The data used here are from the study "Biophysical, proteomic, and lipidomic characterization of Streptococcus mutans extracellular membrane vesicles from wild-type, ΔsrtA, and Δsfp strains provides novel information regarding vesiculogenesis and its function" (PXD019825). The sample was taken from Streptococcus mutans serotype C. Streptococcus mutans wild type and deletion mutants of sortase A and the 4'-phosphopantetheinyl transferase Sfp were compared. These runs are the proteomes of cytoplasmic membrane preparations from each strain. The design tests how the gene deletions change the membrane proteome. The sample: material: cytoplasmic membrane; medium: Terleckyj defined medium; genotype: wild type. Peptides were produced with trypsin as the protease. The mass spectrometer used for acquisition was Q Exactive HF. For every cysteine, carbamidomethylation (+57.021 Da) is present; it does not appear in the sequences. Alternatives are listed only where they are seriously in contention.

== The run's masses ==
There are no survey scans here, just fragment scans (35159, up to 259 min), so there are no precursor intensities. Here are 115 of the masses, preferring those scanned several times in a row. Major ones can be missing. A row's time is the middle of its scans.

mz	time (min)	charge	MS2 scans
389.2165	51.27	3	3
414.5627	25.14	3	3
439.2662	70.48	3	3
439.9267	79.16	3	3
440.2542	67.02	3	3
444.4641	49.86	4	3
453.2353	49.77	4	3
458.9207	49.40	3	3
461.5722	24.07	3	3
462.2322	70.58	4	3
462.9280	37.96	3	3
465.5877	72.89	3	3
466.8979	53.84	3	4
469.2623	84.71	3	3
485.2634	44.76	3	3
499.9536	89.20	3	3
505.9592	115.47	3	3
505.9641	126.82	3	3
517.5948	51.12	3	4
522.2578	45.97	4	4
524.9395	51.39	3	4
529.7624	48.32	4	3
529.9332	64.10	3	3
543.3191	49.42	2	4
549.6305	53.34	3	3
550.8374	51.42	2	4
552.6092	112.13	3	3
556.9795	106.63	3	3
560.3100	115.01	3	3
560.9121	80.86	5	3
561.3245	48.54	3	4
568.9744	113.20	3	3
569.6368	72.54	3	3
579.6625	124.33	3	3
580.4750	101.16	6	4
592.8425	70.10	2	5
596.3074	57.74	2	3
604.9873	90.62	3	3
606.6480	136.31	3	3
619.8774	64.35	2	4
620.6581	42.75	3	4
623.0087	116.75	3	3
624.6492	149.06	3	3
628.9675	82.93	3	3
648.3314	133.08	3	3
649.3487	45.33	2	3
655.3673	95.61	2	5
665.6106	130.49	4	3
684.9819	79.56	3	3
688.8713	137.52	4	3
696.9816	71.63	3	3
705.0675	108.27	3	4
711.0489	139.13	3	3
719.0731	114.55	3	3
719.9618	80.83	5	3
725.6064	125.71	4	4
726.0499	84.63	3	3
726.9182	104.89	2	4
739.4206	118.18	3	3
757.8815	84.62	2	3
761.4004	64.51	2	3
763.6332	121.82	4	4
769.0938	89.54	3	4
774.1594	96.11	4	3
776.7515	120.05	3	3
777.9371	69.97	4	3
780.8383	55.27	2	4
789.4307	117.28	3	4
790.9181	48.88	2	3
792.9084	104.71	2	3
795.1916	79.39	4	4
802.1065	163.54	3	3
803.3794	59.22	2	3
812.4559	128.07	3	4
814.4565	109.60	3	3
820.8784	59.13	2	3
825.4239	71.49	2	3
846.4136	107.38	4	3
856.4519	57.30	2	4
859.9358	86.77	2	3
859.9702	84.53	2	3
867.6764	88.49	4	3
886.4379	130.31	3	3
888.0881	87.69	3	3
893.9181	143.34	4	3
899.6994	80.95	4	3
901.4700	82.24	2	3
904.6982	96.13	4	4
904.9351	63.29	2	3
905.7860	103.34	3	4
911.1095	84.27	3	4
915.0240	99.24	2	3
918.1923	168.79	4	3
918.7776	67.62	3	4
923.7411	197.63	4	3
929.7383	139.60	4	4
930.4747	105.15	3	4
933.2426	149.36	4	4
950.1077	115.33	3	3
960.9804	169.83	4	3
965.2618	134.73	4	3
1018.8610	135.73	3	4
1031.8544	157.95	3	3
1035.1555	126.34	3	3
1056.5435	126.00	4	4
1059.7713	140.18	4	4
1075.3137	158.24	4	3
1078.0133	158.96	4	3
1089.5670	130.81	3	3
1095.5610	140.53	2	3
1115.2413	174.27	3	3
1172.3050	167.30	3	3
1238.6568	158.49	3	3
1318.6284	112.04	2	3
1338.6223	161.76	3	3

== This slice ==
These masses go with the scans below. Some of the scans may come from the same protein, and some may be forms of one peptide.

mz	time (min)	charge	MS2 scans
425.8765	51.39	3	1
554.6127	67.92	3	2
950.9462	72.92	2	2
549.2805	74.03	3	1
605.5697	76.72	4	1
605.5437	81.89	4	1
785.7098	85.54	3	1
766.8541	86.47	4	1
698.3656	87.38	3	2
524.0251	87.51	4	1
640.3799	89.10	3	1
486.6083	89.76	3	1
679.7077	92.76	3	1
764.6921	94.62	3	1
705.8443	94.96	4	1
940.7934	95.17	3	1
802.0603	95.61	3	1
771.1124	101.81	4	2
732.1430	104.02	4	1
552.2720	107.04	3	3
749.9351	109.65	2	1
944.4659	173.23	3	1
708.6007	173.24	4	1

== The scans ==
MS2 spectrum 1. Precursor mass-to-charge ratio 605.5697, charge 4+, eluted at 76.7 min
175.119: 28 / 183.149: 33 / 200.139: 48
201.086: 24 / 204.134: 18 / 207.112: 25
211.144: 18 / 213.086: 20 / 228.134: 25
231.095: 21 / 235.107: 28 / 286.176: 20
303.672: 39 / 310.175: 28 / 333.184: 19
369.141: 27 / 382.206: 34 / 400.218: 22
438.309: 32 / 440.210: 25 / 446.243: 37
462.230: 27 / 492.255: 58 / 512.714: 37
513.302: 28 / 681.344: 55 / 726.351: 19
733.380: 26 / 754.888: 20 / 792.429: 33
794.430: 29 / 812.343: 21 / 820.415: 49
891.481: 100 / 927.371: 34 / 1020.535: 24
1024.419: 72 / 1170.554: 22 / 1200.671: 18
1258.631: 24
Annotated peaks:
* 175.119 = y1
* 333.184 = y3
* 462.230 = y4
* 733.380 = y7
* 820.415 = y8
* 1020.535 = y10
* 1258.631 = y12
* 754.888 = y14^2
* 369.141 = b4-18
Peptide: EGAEQIVAIHITHSLSGTLEASR
Confidence: 0.90
From: DegV family protein (IGS65_005035, A0AAX1JZH6)
Another precursor seems to contribute: NITAILYPDDSNYEGK/3 at m/z 604.96, with y2 204.134, b2 228.134, b4 400.218, b5 513.302, y7 812.343, y8 927.371, y9 1024.419

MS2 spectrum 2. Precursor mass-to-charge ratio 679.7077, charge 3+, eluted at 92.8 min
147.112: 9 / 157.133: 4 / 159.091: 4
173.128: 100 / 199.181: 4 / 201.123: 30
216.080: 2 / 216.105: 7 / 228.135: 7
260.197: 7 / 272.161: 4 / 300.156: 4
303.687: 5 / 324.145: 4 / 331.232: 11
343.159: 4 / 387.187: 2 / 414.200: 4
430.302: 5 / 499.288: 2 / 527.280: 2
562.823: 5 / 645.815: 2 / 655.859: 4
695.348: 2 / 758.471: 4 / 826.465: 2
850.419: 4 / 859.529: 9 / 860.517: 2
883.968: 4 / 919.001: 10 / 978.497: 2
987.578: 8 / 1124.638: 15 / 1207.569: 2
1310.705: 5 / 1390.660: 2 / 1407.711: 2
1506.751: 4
Annotated peaks:
* 147.112 = y1
* 260.197 = y2
* 331.232 = y3
* 430.302 = y4
* 758.471 = y8
* 859.529 = y9
* 987.578 = y10
* 1124.638 = y11
* 562.823 = y11^2
* 1310.705 = y12
* 655.859 = y12^2
* 919.001 = y17^2
* 201.123 = b2
* 272.161 = b3
* 387.187 = b4
* 1407.711 = b13
* 1390.660 = b13-17
* 695.348 = b13-18^2
* 173.128 = a2
* 228.135 = internal LN
* 300.156 = internal LAD
* 324.145 = internal WH
* 343.159 = internal DLN
* 414.200 = internal ADLN
* 159.091 = W immonium
Peptide: SLADLNLWHQTGATVVALK
Confidence: 0.99
From: GntR family transcriptional regulator (IGS65_002930, A0AAX1K4J9)

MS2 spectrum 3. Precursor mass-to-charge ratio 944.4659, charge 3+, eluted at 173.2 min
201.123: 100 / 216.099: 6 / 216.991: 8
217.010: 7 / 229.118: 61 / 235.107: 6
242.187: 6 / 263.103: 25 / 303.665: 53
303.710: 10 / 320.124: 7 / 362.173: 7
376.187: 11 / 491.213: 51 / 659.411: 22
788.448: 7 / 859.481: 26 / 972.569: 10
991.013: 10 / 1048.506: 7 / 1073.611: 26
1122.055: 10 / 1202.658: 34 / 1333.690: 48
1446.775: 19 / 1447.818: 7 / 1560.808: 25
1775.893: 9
Annotated peaks:
* 659.411 = y6
* 788.448 = y7
* 859.481 = y8
* 972.569 = y9
* 1073.611 = y10
* 1202.658 = y11
* 1333.690 = y12
* 1446.775 = y13
* 1560.808 = y14
* 1775.893 = y16
* 229.118 = b2
* 376.187 = b3
* 491.213 = b4
* 201.123 = a2
* 216.099 = internal SQ
* 235.107 = internal FS
* 242.187 = internal LK
* 263.103 = internal FD
* 320.124 = internal FDG
* 362.173 = internal FDV
Peptide: DLFDVFDGFSQNLMETLAEAEALKK
Confidence: 0.99
From: Replication initiation control protein YabA (yabA, Q8DSU9)

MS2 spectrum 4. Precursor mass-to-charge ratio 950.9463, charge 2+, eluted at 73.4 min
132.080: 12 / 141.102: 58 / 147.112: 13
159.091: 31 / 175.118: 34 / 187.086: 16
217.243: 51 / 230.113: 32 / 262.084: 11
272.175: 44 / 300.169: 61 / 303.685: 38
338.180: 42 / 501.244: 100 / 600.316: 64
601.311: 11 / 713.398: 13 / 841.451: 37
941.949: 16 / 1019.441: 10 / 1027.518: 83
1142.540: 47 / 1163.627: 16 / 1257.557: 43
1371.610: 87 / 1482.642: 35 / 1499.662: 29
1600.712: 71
Annotated peaks: no assignments
Peptide: unidentified
Some peaks fit a peptide that may have been co-isolated: LWTQNDDGEQIVYYR/2 at m/z 950.45, with y1 175.118, b2 300.169, y2 338.180, y3 501.244, y4 600.316, y5 713.398, y6 841.451, y8 1027.518, y11 1371.610

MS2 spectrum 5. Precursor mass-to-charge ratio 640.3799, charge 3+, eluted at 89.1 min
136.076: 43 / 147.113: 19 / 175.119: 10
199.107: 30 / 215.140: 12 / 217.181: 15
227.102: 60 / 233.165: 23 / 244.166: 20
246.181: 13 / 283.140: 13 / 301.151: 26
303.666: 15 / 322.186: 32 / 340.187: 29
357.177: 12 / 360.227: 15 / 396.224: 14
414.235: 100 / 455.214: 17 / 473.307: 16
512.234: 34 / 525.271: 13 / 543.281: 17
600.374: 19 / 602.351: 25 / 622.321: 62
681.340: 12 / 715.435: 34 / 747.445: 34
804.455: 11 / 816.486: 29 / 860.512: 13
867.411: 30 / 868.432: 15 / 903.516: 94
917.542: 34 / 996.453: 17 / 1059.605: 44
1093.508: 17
Annotated peaks:
* 147.113 = y1
* 246.181 = y2
* 473.307 = y4
* 602.351 = y5
* 715.435 = y6
* 816.486 = y7
* 903.516 = y8
* 1059.605 = y10
* 600.374 = b5
* 747.445 = b6
* 860.512 = b7
* 917.542 = b8
* 357.177 = internal LEN
Peptide: KKTELFIGVSTLENLVK
Confidence: 0.99
From: DegV family protein (IGS65_005035, A0AAX1JZH6)

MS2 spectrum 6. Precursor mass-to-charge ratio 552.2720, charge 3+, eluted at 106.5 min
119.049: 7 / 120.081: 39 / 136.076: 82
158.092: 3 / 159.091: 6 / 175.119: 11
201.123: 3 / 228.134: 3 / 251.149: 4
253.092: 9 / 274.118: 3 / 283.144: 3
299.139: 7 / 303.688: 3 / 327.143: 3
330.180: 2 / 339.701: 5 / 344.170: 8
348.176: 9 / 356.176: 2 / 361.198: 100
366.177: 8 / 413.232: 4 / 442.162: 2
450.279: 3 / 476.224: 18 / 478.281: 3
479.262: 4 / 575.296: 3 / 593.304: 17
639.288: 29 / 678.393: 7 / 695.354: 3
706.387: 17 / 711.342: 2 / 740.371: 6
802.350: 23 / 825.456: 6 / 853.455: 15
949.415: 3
Annotated peaks:
* 175.119 = y1
* 361.198 = y2
* 476.224 = y3
* 639.288 = y4
* 802.350 = y5
* 949.415 = y6
* 228.134 = b3
* 478.281 = b5
* 593.304 = b6
* 706.387 = b7
* 853.455 = b8
* 158.092 = y1-17
* 344.170 = y2-17
* 575.296 = b6-18
* 450.279 = a5
* 678.393 = a7
* 825.456 = a8
* 251.149 = internal LH
* 253.092 = internal HD
* 366.177 = internal LHD
* 442.162 = internal YYD
* 479.262 = internal LLHD
* 120.081 = F immonium
* 136.076 = Y immonium
* 159.091 = W immonium
Peptide: GGLLHDLFYYDWR
Confidence: 0.99
From: HD domain-containing protein (IGS65_000170, A0AAX1K2F2)

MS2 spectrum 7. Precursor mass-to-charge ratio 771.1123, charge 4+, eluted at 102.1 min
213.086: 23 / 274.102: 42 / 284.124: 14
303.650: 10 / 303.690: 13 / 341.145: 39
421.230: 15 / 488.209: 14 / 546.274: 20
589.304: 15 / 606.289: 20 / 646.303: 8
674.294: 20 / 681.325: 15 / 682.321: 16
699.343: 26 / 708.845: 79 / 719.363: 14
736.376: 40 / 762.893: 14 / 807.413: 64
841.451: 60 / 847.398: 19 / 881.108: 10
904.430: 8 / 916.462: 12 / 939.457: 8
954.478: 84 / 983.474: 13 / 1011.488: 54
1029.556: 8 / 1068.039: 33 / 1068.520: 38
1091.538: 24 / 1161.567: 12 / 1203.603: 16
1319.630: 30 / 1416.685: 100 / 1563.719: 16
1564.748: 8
Annotated peaks:
* 589.304 = y5
* 736.376 = y6
* 807.413 = y7
* 954.478 = y8
* 1091.538 = y9
* 546.274 = y9^2
* 1319.630 = y11
* 1416.685 = y12
* 708.845 = y12^2
* 939.457 = y16^2
* 1011.488 = y18^2
* 1068.039 = y19^2
* 904.430 = y24^3
* 274.102 = b3
* 213.086 = internal DP
* 284.124 = internal ADP
* 341.145 = internal DPAG
* 674.294 = internal PAGDFW
Peptide: SADPAGDFWLGSGEKFPPMHFAFNAQTR
Confidence: 0.90
From: VOC domain-containing protein (SMU_1681c, Q8DSS8)

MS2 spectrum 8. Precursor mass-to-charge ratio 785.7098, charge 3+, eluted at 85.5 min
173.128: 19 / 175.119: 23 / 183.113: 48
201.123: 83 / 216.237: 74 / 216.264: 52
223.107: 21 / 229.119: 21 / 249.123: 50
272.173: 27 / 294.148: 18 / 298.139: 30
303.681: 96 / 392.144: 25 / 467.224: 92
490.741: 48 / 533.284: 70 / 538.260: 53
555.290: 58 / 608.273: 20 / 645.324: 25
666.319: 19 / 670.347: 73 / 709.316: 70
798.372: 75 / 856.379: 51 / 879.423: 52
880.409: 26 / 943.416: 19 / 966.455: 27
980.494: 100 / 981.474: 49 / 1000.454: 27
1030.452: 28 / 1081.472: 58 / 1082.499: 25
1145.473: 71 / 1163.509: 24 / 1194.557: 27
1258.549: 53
Annotated peaks:
* 294.148 = y2
* 608.273 = y5
* 709.316 = y6
* 856.379 = y7
* 943.416 = y8
* 1030.452 = y9
* 1145.473 = y10
* 1258.549 = y11
* 555.290 = b6
* 798.372 = b9
* 966.455 = y9-64
* 1081.472 = y10-64
* 1194.557 = y11-64
* 467.224 = b5-17
* 538.260 = b6-17
* 666.319 = b8-17
* 879.423 = b10-18
* 880.409 = b10-17
* 981.474 = b11-17
* 173.128 = internal VT-28
* 183.113 = internal VT-18
* 201.123 = internal VT
* 229.119 = internal LD
* 249.123 = internal FT
Peptide: QGANIAGADVTVLDSSFTDQAM(+15.99)K
Confidence: 0.90
From: DegV family protein (IGS65_005035, A0AAX1JZH6)

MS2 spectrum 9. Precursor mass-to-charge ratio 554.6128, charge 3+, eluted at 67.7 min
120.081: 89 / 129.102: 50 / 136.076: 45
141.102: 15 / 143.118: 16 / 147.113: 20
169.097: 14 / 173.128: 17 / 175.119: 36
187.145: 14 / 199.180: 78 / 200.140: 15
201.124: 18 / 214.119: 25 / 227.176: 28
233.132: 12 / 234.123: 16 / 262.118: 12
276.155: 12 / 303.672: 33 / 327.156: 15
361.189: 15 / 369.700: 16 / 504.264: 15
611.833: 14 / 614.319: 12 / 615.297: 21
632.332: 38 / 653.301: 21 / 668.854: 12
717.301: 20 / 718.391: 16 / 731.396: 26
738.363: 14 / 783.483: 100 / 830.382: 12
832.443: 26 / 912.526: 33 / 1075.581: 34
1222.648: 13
Annotated peaks:
* 147.113 = y1
* 276.155 = y2
* 504.264 = y4
* 632.332 = y5
* 731.396 = y6
* 832.443 = y7
* 717.301 = b6
* 830.382 = b7
* 129.102 = y1-18
* 614.319 = y5-18
* 615.297 = y5-17
* 653.301 = b6-64
* 233.132 = a2
* 120.081 = F immonium
Peptide: M(+15.99)IDHFGITVQDLEK
Confidence: 0.99
From: VOC domain-containing protein (SMU_1681c, Q8DSS8)

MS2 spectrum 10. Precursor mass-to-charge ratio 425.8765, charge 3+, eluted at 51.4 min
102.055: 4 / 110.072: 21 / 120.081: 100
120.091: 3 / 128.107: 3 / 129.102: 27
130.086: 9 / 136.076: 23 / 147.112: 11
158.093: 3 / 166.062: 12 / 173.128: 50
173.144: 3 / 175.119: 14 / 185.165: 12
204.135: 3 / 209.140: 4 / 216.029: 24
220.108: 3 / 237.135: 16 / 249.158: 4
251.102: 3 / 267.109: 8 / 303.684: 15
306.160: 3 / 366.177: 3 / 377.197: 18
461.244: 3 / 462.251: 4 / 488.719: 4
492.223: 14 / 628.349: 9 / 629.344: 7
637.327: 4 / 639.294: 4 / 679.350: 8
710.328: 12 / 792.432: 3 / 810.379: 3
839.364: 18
Annotated peaks:
* 175.119 = y1
* 306.160 = y2
* 377.197 = y3
* 492.223 = y4
* 639.294 = y5
* 710.328 = y6
* 839.364 = y7
* 488.719 = y8^2
* 637.327 = b6
* 158.093 = y1-17
* 173.128 = a2
* 209.140 = internal VH-28
* 237.135 = internal VH
* 267.109 = internal HE
* 366.177 = internal VHE
* 102.055 = E immonium
* 110.072 = H immonium
* 120.081 = F immonium
Peptide: SIVHEAFDAMR
Confidence: 0.99
From: PTS cellobiose transporter subunit IIA (IGS65_000750, A0AAX1K2M7)

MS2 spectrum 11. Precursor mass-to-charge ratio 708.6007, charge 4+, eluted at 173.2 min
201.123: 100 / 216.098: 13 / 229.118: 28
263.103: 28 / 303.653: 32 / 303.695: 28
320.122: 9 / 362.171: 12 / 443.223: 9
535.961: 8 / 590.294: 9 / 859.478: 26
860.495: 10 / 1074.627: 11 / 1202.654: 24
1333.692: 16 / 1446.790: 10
The same neutral mass as scan 3, at another charge and at about the same time. Shared peaks include scan 3's b2, y8, y11, y12 and y13.
Annotated peaks:
* 859.478 = y8
* 1202.654 = y11
* 1333.692 = y12
* 1446.790 = y13
* 229.118 = b2
* 590.294 = b5
* 201.123 = a2
* 216.098 = internal SQ
* 263.103 = internal FD
* 320.122 = internal FDG
* 362.171 = internal FDV
* 443.223 = internal SQNL
Peptide: DLFDVFDGFSQNLMETLAEAEALKK
Confidence: 0.90
From: Replication initiation control protein YabA (yabA, Q8DSU9)

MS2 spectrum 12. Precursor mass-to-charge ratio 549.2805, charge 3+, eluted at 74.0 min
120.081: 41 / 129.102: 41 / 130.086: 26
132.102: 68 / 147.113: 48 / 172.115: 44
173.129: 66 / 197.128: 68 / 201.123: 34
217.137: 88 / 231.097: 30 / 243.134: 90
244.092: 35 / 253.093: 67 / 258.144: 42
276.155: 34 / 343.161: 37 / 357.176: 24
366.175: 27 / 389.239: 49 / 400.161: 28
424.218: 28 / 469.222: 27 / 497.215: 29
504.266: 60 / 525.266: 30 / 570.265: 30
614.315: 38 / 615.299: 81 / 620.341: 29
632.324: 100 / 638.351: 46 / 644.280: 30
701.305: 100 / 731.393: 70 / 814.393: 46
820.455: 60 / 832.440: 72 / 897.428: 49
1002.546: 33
Against scan 9, this peptide measures about 16.00 Da lighter. Recurring here: that scan's y1, y2, y4, y5, y6 and y7. Moved by the same mass: that scan's b6 to 701.305, b7 to 814.393.
Annotated peaks:
* 147.113 = y1
* 276.155 = y2
* 389.239 = y3
* 504.266 = y4
* 632.324 = y5
* 731.393 = y6
* 832.440 = y7
* 1002.546 = y9
* 497.215 = b4
* 644.280 = b5
* 701.305 = b6
* 814.393 = b7
* 129.102 = y1-18
* 130.086 = y1-17
* 258.144 = y2-18
* 614.315 = y5-18
* 615.299 = y5-17
* 897.428 = b8-18
* 217.137 = a2
* 469.222 = a4
* 173.129 = internal TV-28
* 201.123 = internal TV
* 243.134 = internal LE
* 244.092 = internal QD
* 253.093 = internal DH
* 343.161 = internal VQD
* 357.176 = internal QDL
* 366.175 = internal IDH
* 400.161 = internal DHF
* 120.081 = F immonium
Peptide: MIDHFGITVQDLEK
Confidence: 0.99
From: VOC domain-containing protein (SMU_1681c, Q8DSS8)

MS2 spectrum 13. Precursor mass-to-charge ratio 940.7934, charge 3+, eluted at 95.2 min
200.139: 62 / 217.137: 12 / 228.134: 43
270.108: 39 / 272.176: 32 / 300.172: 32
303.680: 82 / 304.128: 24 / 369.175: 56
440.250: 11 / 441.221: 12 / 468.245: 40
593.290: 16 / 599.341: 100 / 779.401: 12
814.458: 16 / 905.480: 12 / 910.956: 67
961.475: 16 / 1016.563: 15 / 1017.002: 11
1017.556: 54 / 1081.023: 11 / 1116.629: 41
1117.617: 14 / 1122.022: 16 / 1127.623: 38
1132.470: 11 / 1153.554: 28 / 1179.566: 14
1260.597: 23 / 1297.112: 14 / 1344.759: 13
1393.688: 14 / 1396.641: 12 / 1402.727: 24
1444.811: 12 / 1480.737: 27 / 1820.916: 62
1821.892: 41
Annotated peaks:
* 441.221 = y3
* 814.458 = y6
* 1127.623 = y9
* 1480.737 = y12
* 1820.916 = y15
* 910.956 = y15^2
* 961.475 = y16^2
* 1153.554 = y20^2
* 1297.112 = y23^2
* 228.134 = b2
* 1017.002 = y17-17^2
* 1081.023 = y18-17^2
* 200.139 = a2
Peptide: NLDTAGAQQTPGWSHEALEFLIHER
Confidence: 0.90
From: Cyclase (SMU_1172c, Q8DTY8)

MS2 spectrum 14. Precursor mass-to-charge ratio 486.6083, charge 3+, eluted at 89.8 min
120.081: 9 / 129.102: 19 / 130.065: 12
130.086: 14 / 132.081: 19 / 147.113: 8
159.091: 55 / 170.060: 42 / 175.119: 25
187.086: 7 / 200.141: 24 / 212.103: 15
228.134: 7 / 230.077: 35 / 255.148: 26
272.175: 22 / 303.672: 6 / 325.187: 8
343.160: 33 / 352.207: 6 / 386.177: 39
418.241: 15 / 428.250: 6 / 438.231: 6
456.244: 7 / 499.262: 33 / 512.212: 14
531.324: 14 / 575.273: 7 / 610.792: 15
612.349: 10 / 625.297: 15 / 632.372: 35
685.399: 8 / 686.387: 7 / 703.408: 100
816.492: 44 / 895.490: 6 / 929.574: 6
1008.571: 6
Annotated peaks:
* 175.119 = y1
* 418.241 = y3
* 531.324 = y4
* 632.372 = y5
* 703.408 = y6
* 352.207 = y6^2
* 816.492 = y7
* 929.574 = y8
* 685.399 = y6-18
* 686.387 = y6-17
* 512.212 = b4-17
* 625.297 = b5-17
* 272.175 = a2
* 200.141 = internal NL-28
* 228.134 = internal NL
* 230.077 = internal DN
* 343.160 = internal LDN
* 456.244 = internal LDNL
* 159.091 = W immonium
Peptide: WLDNLIATIKDR
Confidence: 0.99
From: DegV family protein (IGS65_005035, A0AAX1JZH6)
Another precursor seems to contribute: RNDLIPNLLETVKGYAK/4 at m/z 486.78, with y1 147.113, b3 386.177, y4 438.231, b4 499.262, b5 612.349, y8 895.490, y9 1008.571

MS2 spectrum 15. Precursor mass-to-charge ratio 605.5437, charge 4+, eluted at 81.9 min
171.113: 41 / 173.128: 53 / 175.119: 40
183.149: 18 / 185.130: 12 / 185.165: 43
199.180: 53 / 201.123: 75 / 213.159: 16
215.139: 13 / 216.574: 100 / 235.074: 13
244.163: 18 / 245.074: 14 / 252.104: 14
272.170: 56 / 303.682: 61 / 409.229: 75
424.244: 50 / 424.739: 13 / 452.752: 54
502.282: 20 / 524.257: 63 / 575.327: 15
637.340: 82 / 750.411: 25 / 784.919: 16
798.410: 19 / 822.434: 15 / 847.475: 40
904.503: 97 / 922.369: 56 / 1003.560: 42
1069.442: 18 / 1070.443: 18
Annotated peaks:
* 175.119 = y1
* 272.170 = y2
* 409.229 = y3
* 524.257 = y4
* 637.340 = y5
* 847.475 = y7
* 424.244 = y7^2
* 904.503 = y8
* 452.752 = y8^2
* 1003.560 = y9
* 502.282 = y9^2
* 922.369 = b7
* 1069.442 = b8
* 173.128 = internal SL-28
* 185.165 = internal LV-28
* 201.123 = internal SL
* 213.159 = internal LV
* 235.074 = internal M(+15.99)S
* 245.074 = internal DE
* 1070.443 = b8 iso1
Peptide: KYEQDEEFM(+15.99)SLVGPLIDHPR
Confidence: 0.99
From: HD domain-containing protein (IGS65_000170, A0AAX1K2F2)

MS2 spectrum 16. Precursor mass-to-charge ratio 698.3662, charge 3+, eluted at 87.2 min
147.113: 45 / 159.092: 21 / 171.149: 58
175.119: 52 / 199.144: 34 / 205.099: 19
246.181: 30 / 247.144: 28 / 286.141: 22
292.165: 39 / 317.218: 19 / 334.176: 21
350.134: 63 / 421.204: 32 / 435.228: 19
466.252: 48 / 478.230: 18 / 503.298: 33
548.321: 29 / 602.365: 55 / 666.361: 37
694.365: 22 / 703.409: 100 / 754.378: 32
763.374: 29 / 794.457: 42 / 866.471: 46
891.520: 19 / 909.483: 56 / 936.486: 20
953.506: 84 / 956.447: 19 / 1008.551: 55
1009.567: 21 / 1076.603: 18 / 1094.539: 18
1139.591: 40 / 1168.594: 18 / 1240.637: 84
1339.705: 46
Annotated peaks:
* 147.113 = y1
* 246.181 = y2
* 317.218 = y3
* 503.298 = y4
* 666.361 = y5
* 794.457 = y6
* 909.483 = y7
* 1008.551 = y8
* 1139.591 = y9
* 1240.637 = y10
* 1339.705 = y11
* 292.165 = b2
* 421.204 = b3
* 478.230 = b4
* 754.378 = b6
* 936.486 = b8-18
* 334.176 = internal GYI
* 350.134 = internal EGY
* 159.092 = W immonium
Peptide: YKEGYIVTMVDKYWAVK
Confidence: 0.99
From: HD domain-containing protein (IGS65_000170, A0AAX1K2F2)

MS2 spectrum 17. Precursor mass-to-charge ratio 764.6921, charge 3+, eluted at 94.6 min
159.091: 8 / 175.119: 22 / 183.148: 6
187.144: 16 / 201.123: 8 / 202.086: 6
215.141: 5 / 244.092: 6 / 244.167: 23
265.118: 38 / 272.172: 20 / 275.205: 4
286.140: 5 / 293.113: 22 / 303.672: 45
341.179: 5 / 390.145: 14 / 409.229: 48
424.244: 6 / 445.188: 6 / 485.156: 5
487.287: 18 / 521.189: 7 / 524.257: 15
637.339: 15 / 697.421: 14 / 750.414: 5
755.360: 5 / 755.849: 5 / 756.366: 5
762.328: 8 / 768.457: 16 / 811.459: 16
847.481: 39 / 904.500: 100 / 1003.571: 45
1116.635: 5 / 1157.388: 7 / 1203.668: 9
Annotated peaks:
* 175.119 = y1
* 272.172 = y2
* 409.229 = y3
* 524.257 = y4
* 637.339 = y5
* 750.414 = y6
* 847.481 = y7
* 424.244 = y7^2
* 904.500 = y8
* 1003.571 = y9
* 1116.635 = y10
* 1203.668 = y11
* 293.113 = b2
* 1157.388 = b9-18
* 265.118 = a2
* 201.123 = internal SL
* 244.092 = internal QD
* 521.189 = internal DEEF
Peptide: YEQDEEFM(+15.99)SLVGPLIDHPR selected as M+1
Confidence: 0.98
From: HD domain-containing protein (IGS65_000170, A0AAX1K2F2)

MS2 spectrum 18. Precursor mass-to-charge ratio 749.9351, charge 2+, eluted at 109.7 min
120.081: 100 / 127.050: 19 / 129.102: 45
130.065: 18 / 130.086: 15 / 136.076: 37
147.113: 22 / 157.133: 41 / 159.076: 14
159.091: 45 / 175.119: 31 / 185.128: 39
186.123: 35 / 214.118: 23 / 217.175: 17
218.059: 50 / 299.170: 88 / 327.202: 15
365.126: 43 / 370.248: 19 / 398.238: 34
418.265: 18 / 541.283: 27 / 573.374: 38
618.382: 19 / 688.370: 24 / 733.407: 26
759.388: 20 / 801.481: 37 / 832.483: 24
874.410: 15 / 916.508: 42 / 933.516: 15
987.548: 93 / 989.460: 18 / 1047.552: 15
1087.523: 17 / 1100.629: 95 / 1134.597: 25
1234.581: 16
Annotated peaks:
* 175.119 = y1
* 573.374 = y5
* 801.481 = y7
* 916.508 = y8
* 987.548 = y9
* 1100.629 = y10
* 185.128 = b2
* 299.170 = b3
* 398.238 = b4
* 157.133 = a2
* 186.123 = internal NV-28
* 214.118 = internal NV
* 327.202 = internal INV
Peptide: AINVLADLDIVSVR selected as M+1
Confidence: 0.99
From: GntR family transcriptional regulator (IGS65_002930, A0AAX1K4J9)

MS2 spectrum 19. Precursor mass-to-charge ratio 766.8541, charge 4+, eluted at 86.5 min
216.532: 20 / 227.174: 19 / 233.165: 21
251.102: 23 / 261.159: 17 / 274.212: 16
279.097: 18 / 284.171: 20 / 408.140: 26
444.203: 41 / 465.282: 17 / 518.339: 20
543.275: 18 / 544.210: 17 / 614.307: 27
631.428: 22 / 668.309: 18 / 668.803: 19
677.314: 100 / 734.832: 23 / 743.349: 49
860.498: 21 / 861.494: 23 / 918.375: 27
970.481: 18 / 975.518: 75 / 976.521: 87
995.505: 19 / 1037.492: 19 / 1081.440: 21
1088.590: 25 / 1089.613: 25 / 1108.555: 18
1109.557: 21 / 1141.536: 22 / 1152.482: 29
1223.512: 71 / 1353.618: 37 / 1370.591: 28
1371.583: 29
Annotated peaks:
* 284.171 = y2
* 444.203 = y3
* 543.275 = y4
* 614.307 = y5
* 743.349 = y6
* 970.481 = y8
* 1141.536 = y10
* 1353.618 = y12
* 677.314 = y12^2
* 734.832 = y13^2
* 544.210 = b4
* 918.375 = b7
* 1081.440 = b8
* 1152.482 = b9
* 1223.512 = b10
* 1370.591 = b11
* 668.309 = y12-18^2
* 668.803 = y12-17^2
* 227.174 = internal LI
* 233.165 = internal FL-28
* 261.159 = internal FL
* 1371.583 = b11 iso1
Peptide: ENYHPNYYAAFLIDPDGNNIEAVCHK
Confidence: 0.99
From: VOC domain-containing protein (SMU_1681c, Q8DSS8)

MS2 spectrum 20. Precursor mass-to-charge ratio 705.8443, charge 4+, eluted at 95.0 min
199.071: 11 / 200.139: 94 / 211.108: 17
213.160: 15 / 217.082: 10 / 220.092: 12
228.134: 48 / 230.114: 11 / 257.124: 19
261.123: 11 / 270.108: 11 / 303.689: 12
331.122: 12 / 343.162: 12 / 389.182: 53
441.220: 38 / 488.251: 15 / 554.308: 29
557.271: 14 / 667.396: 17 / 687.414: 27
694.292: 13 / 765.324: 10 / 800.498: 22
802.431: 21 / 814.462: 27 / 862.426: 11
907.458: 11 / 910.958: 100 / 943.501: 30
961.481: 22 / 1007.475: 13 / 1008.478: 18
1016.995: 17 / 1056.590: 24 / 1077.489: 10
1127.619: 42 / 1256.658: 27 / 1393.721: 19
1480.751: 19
The same neutral mass as scan 13, in a different charge state and at about the same time. Shared peaks include that scan's b2, y3, y6, y9, y12, y15^2 and y16^2.
Annotated peaks:
* 441.220 = y3
* 554.308 = y4
* 667.396 = y5
* 814.462 = y6
* 943.501 = y7
* 1056.590 = y8
* 1127.619 = y9
* 1256.658 = y10
* 1393.721 = y11
* 1480.751 = y12
* 862.426 = y14^2
* 910.958 = y15^2
* 961.481 = y16^2
* 228.134 = b2
* 343.162 = b3
* 1077.489 = b20^2
* 1016.995 = y17-17^2
* 211.108 = b2-17
* 200.139 = a2
* 199.071 = internal DT-18
* 217.082 = internal DT
* 230.114 = internal QT
* 257.124 = internal QQ
* 694.292 = internal PGWSHE
Peptide: NLDTAGAQQTPGWSHEALEFLIHER
Confidence: 0.90
From: Cyclase (SMU_1172c, Q8DTY8)

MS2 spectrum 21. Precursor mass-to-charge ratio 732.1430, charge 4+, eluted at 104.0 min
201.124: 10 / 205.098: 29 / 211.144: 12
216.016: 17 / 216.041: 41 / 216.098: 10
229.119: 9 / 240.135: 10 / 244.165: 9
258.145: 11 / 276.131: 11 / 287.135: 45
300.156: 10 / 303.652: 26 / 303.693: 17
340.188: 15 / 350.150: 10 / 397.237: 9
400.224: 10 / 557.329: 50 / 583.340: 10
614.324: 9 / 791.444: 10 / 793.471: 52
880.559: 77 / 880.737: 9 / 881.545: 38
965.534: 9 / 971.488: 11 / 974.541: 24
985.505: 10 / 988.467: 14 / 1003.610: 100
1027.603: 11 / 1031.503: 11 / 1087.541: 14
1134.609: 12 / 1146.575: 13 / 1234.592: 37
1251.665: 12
Annotated peaks:
* 557.329 = y5
* 880.559 = y8
* 1027.603 = y9
* 287.135 = b3
* 400.224 = b4
* 258.145 = y2-18
Peptide: SAQIIDLTHQINENSPHFPLLPALEK
Confidence: 0.60
From: Cyclase (SMU_1172c, Q8DTY8), if the peptide is right

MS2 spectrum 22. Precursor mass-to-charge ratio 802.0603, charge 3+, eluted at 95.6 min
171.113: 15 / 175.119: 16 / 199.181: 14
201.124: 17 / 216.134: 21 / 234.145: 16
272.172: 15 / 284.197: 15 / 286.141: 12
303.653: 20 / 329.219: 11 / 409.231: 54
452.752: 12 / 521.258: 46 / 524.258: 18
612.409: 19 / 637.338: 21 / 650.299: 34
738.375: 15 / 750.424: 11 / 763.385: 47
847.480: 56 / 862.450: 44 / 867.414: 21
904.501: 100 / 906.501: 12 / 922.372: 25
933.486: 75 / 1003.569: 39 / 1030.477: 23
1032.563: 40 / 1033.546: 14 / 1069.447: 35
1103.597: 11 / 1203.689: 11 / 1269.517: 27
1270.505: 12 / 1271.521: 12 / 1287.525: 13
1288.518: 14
Annotated peaks:
* 175.119 = y1
* 272.172 = y2
* 409.231 = y3
* 524.258 = y4
* 637.338 = y5
* 750.424 = y6
* 847.480 = y7
* 904.501 = y8
* 452.752 = y8^2
* 1003.569 = y9
* 1203.689 = y11
* 922.372 = b7
* 1069.447 = b8
* 1287.525 = b10
* 1269.517 = b10-18
* 1270.505 = b10-17
* 201.124 = internal SL
* 1288.518 = b10 iso1
Peptide: KYEQDEEFMSLVGPLIDHPR selected as M+1
Confidence: 0.99
From: HD domain-containing protein (IGS65_000170, A0AAX1K2F2)

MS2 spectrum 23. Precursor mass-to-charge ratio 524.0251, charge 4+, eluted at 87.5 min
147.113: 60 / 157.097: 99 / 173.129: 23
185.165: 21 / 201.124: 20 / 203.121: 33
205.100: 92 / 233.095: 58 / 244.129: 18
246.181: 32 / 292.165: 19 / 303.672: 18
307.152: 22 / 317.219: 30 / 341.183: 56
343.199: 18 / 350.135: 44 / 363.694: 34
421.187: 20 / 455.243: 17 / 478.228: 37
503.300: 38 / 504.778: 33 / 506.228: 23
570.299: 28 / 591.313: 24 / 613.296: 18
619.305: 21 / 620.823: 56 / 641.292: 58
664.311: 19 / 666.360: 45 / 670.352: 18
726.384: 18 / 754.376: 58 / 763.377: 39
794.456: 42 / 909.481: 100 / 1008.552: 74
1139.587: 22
Same neutral mass as scan 16, at another charge and at about the same time. The peaks in common include scan 16's y2, y3, y4, y5, y6, y7, y8 and y9.
Annotated peaks:
* 147.113 = y1
* 246.181 = y2
* 317.219 = y3
* 503.300 = y4
* 666.360 = y5
* 794.456 = y6
* 909.481 = y7
* 455.243 = y7^2
* 1008.552 = y8
* 504.778 = y8^2
* 1139.587 = y9
* 570.299 = y9^2
* 620.823 = y10^2
* 670.352 = y11^2
* 292.165 = b2
* 478.228 = b4
* 641.292 = b5
* 754.376 = b6
* 613.296 = a5
* 726.384 = a6
* 173.129 = internal VT-28
* 201.124 = internal VT
* 205.100 = internal TM-28
* 233.095 = internal TM
* 244.129 = internal DK
* 343.199 = internal VDK
* 350.135 = internal EGY
* 421.187 = internal YWA
Peptide: YKEGYIVTMVDKYWAVK
Confidence: 0.99
From: HD domain-containing protein (IGS65_000170, A0AAX1K2F2)

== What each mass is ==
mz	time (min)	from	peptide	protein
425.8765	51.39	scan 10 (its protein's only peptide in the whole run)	SIVHEAFDAMR	PTS cellobiose transporter subunit IIA (A0AAX1K2M7) (rests on one peptide)
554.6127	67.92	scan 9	M(+15.99)IDHFGITVQDLEK	VOC domain-containing protein (Q8DSS8)
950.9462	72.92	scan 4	unassigned	-
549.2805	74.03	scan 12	MIDHFGITVQDLEK	VOC domain-containing protein (Q8DSS8)
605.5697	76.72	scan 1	EGAEQIVAIHITHSLSGTLEASR	DegV family protein (A0AAX1JZH6)
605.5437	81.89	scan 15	KYEQDEEFM(+15.99)SLVGPLIDHPR	HD domain-containing protein (A0AAX1K2F2)
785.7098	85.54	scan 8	QGANIAGADVTVLDSSFTDQAM(+15.99)K	DegV family protein (A0AAX1JZH6)
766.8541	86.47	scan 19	ENYHPNYYAAFLIDPDGNNIEAVCHK	VOC domain-containing protein (Q8DSS8)
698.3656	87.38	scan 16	YKEGYIVTMVDKYWAVK	HD domain-containing protein (A0AAX1K2F2)
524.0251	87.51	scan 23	YKEGYIVTMVDKYWAVK	HD domain-containing protein (A0AAX1K2F2)
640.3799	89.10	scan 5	KKTELFIGVSTLENLVK	DegV family protein (A0AAX1JZH6)
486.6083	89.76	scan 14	WLDNLIATIKDR	DegV family protein (A0AAX1JZH6)
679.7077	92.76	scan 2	SLADLNLWHQTGATVVALK	GntR family transcriptional regulator (A0AAX1K4J9)
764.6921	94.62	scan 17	YEQDEEFM(+15.99)SLVGPLIDHPR selected as M+1	HD domain-containing protein (A0AAX1K2F2)
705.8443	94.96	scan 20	NLDTAGAQQTPGWSHEALEFLIHER	Cyclase (Q8DTY8)
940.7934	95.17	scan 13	NLDTAGAQQTPGWSHEALEFLIHER	Cyclase (Q8DTY8)
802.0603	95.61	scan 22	KYEQDEEFMSLVGPLIDHPR selected as M+1	HD domain-containing protein (A0AAX1K2F2)
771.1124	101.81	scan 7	SADPAGDFWLGSGEKFPPMHFAFNAQTR	VOC domain-containing protein (Q8DSS8)
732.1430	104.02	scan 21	SAQIIDLTHQINENSPHFPLLPALEK (uncertain)	Cyclase (Q8DTY8), if the peptide is right
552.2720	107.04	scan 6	GGLLHDLFYYDWR	HD domain-containing protein (A0AAX1K2F2)
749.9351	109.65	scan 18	AINVLADLDIVSVR selected as M+1	GntR family transcriptional regulator (A0AAX1K4J9)
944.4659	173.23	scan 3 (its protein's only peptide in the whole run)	DLFDVFDGFSQNLMETLAEAEALKK	yabA (rests on one peptide)
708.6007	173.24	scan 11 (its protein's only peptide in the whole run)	DLFDVFDGFSQNLMETLAEAEALKK	yabA (rests on one peptide)

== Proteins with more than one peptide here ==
- Scans 1, 5, 8 and 14: 4 peptides of DegV family protein (IGS65_005035, A0AAX1JZH6). These scans cover residues 80-125, 153-169 and 212-223 of its 279 residues.
- Scans 2 and 18: 2 peptides of GntR family transcriptional regulator (IGS65_002930, A0AAX1K4J9). These scans cover residues 55-68 and 152-170 of its 210 residues.
- Scans 6, 15, 16, 17, 22 and 23: 4 peptides of HD domain-containing protein (IGS65_000170, A0AAX1K2F2). These scans cover residues 3-22, 65-77 and 125-141 of its 167 residues.
- Scans 7, 9, 12 and 19: 3 peptides of VOC domain-containing protein (SMU_1681c, Q8DSS8). These scans cover residues 1-14, 45-72 and 97-122 of its 124 residues.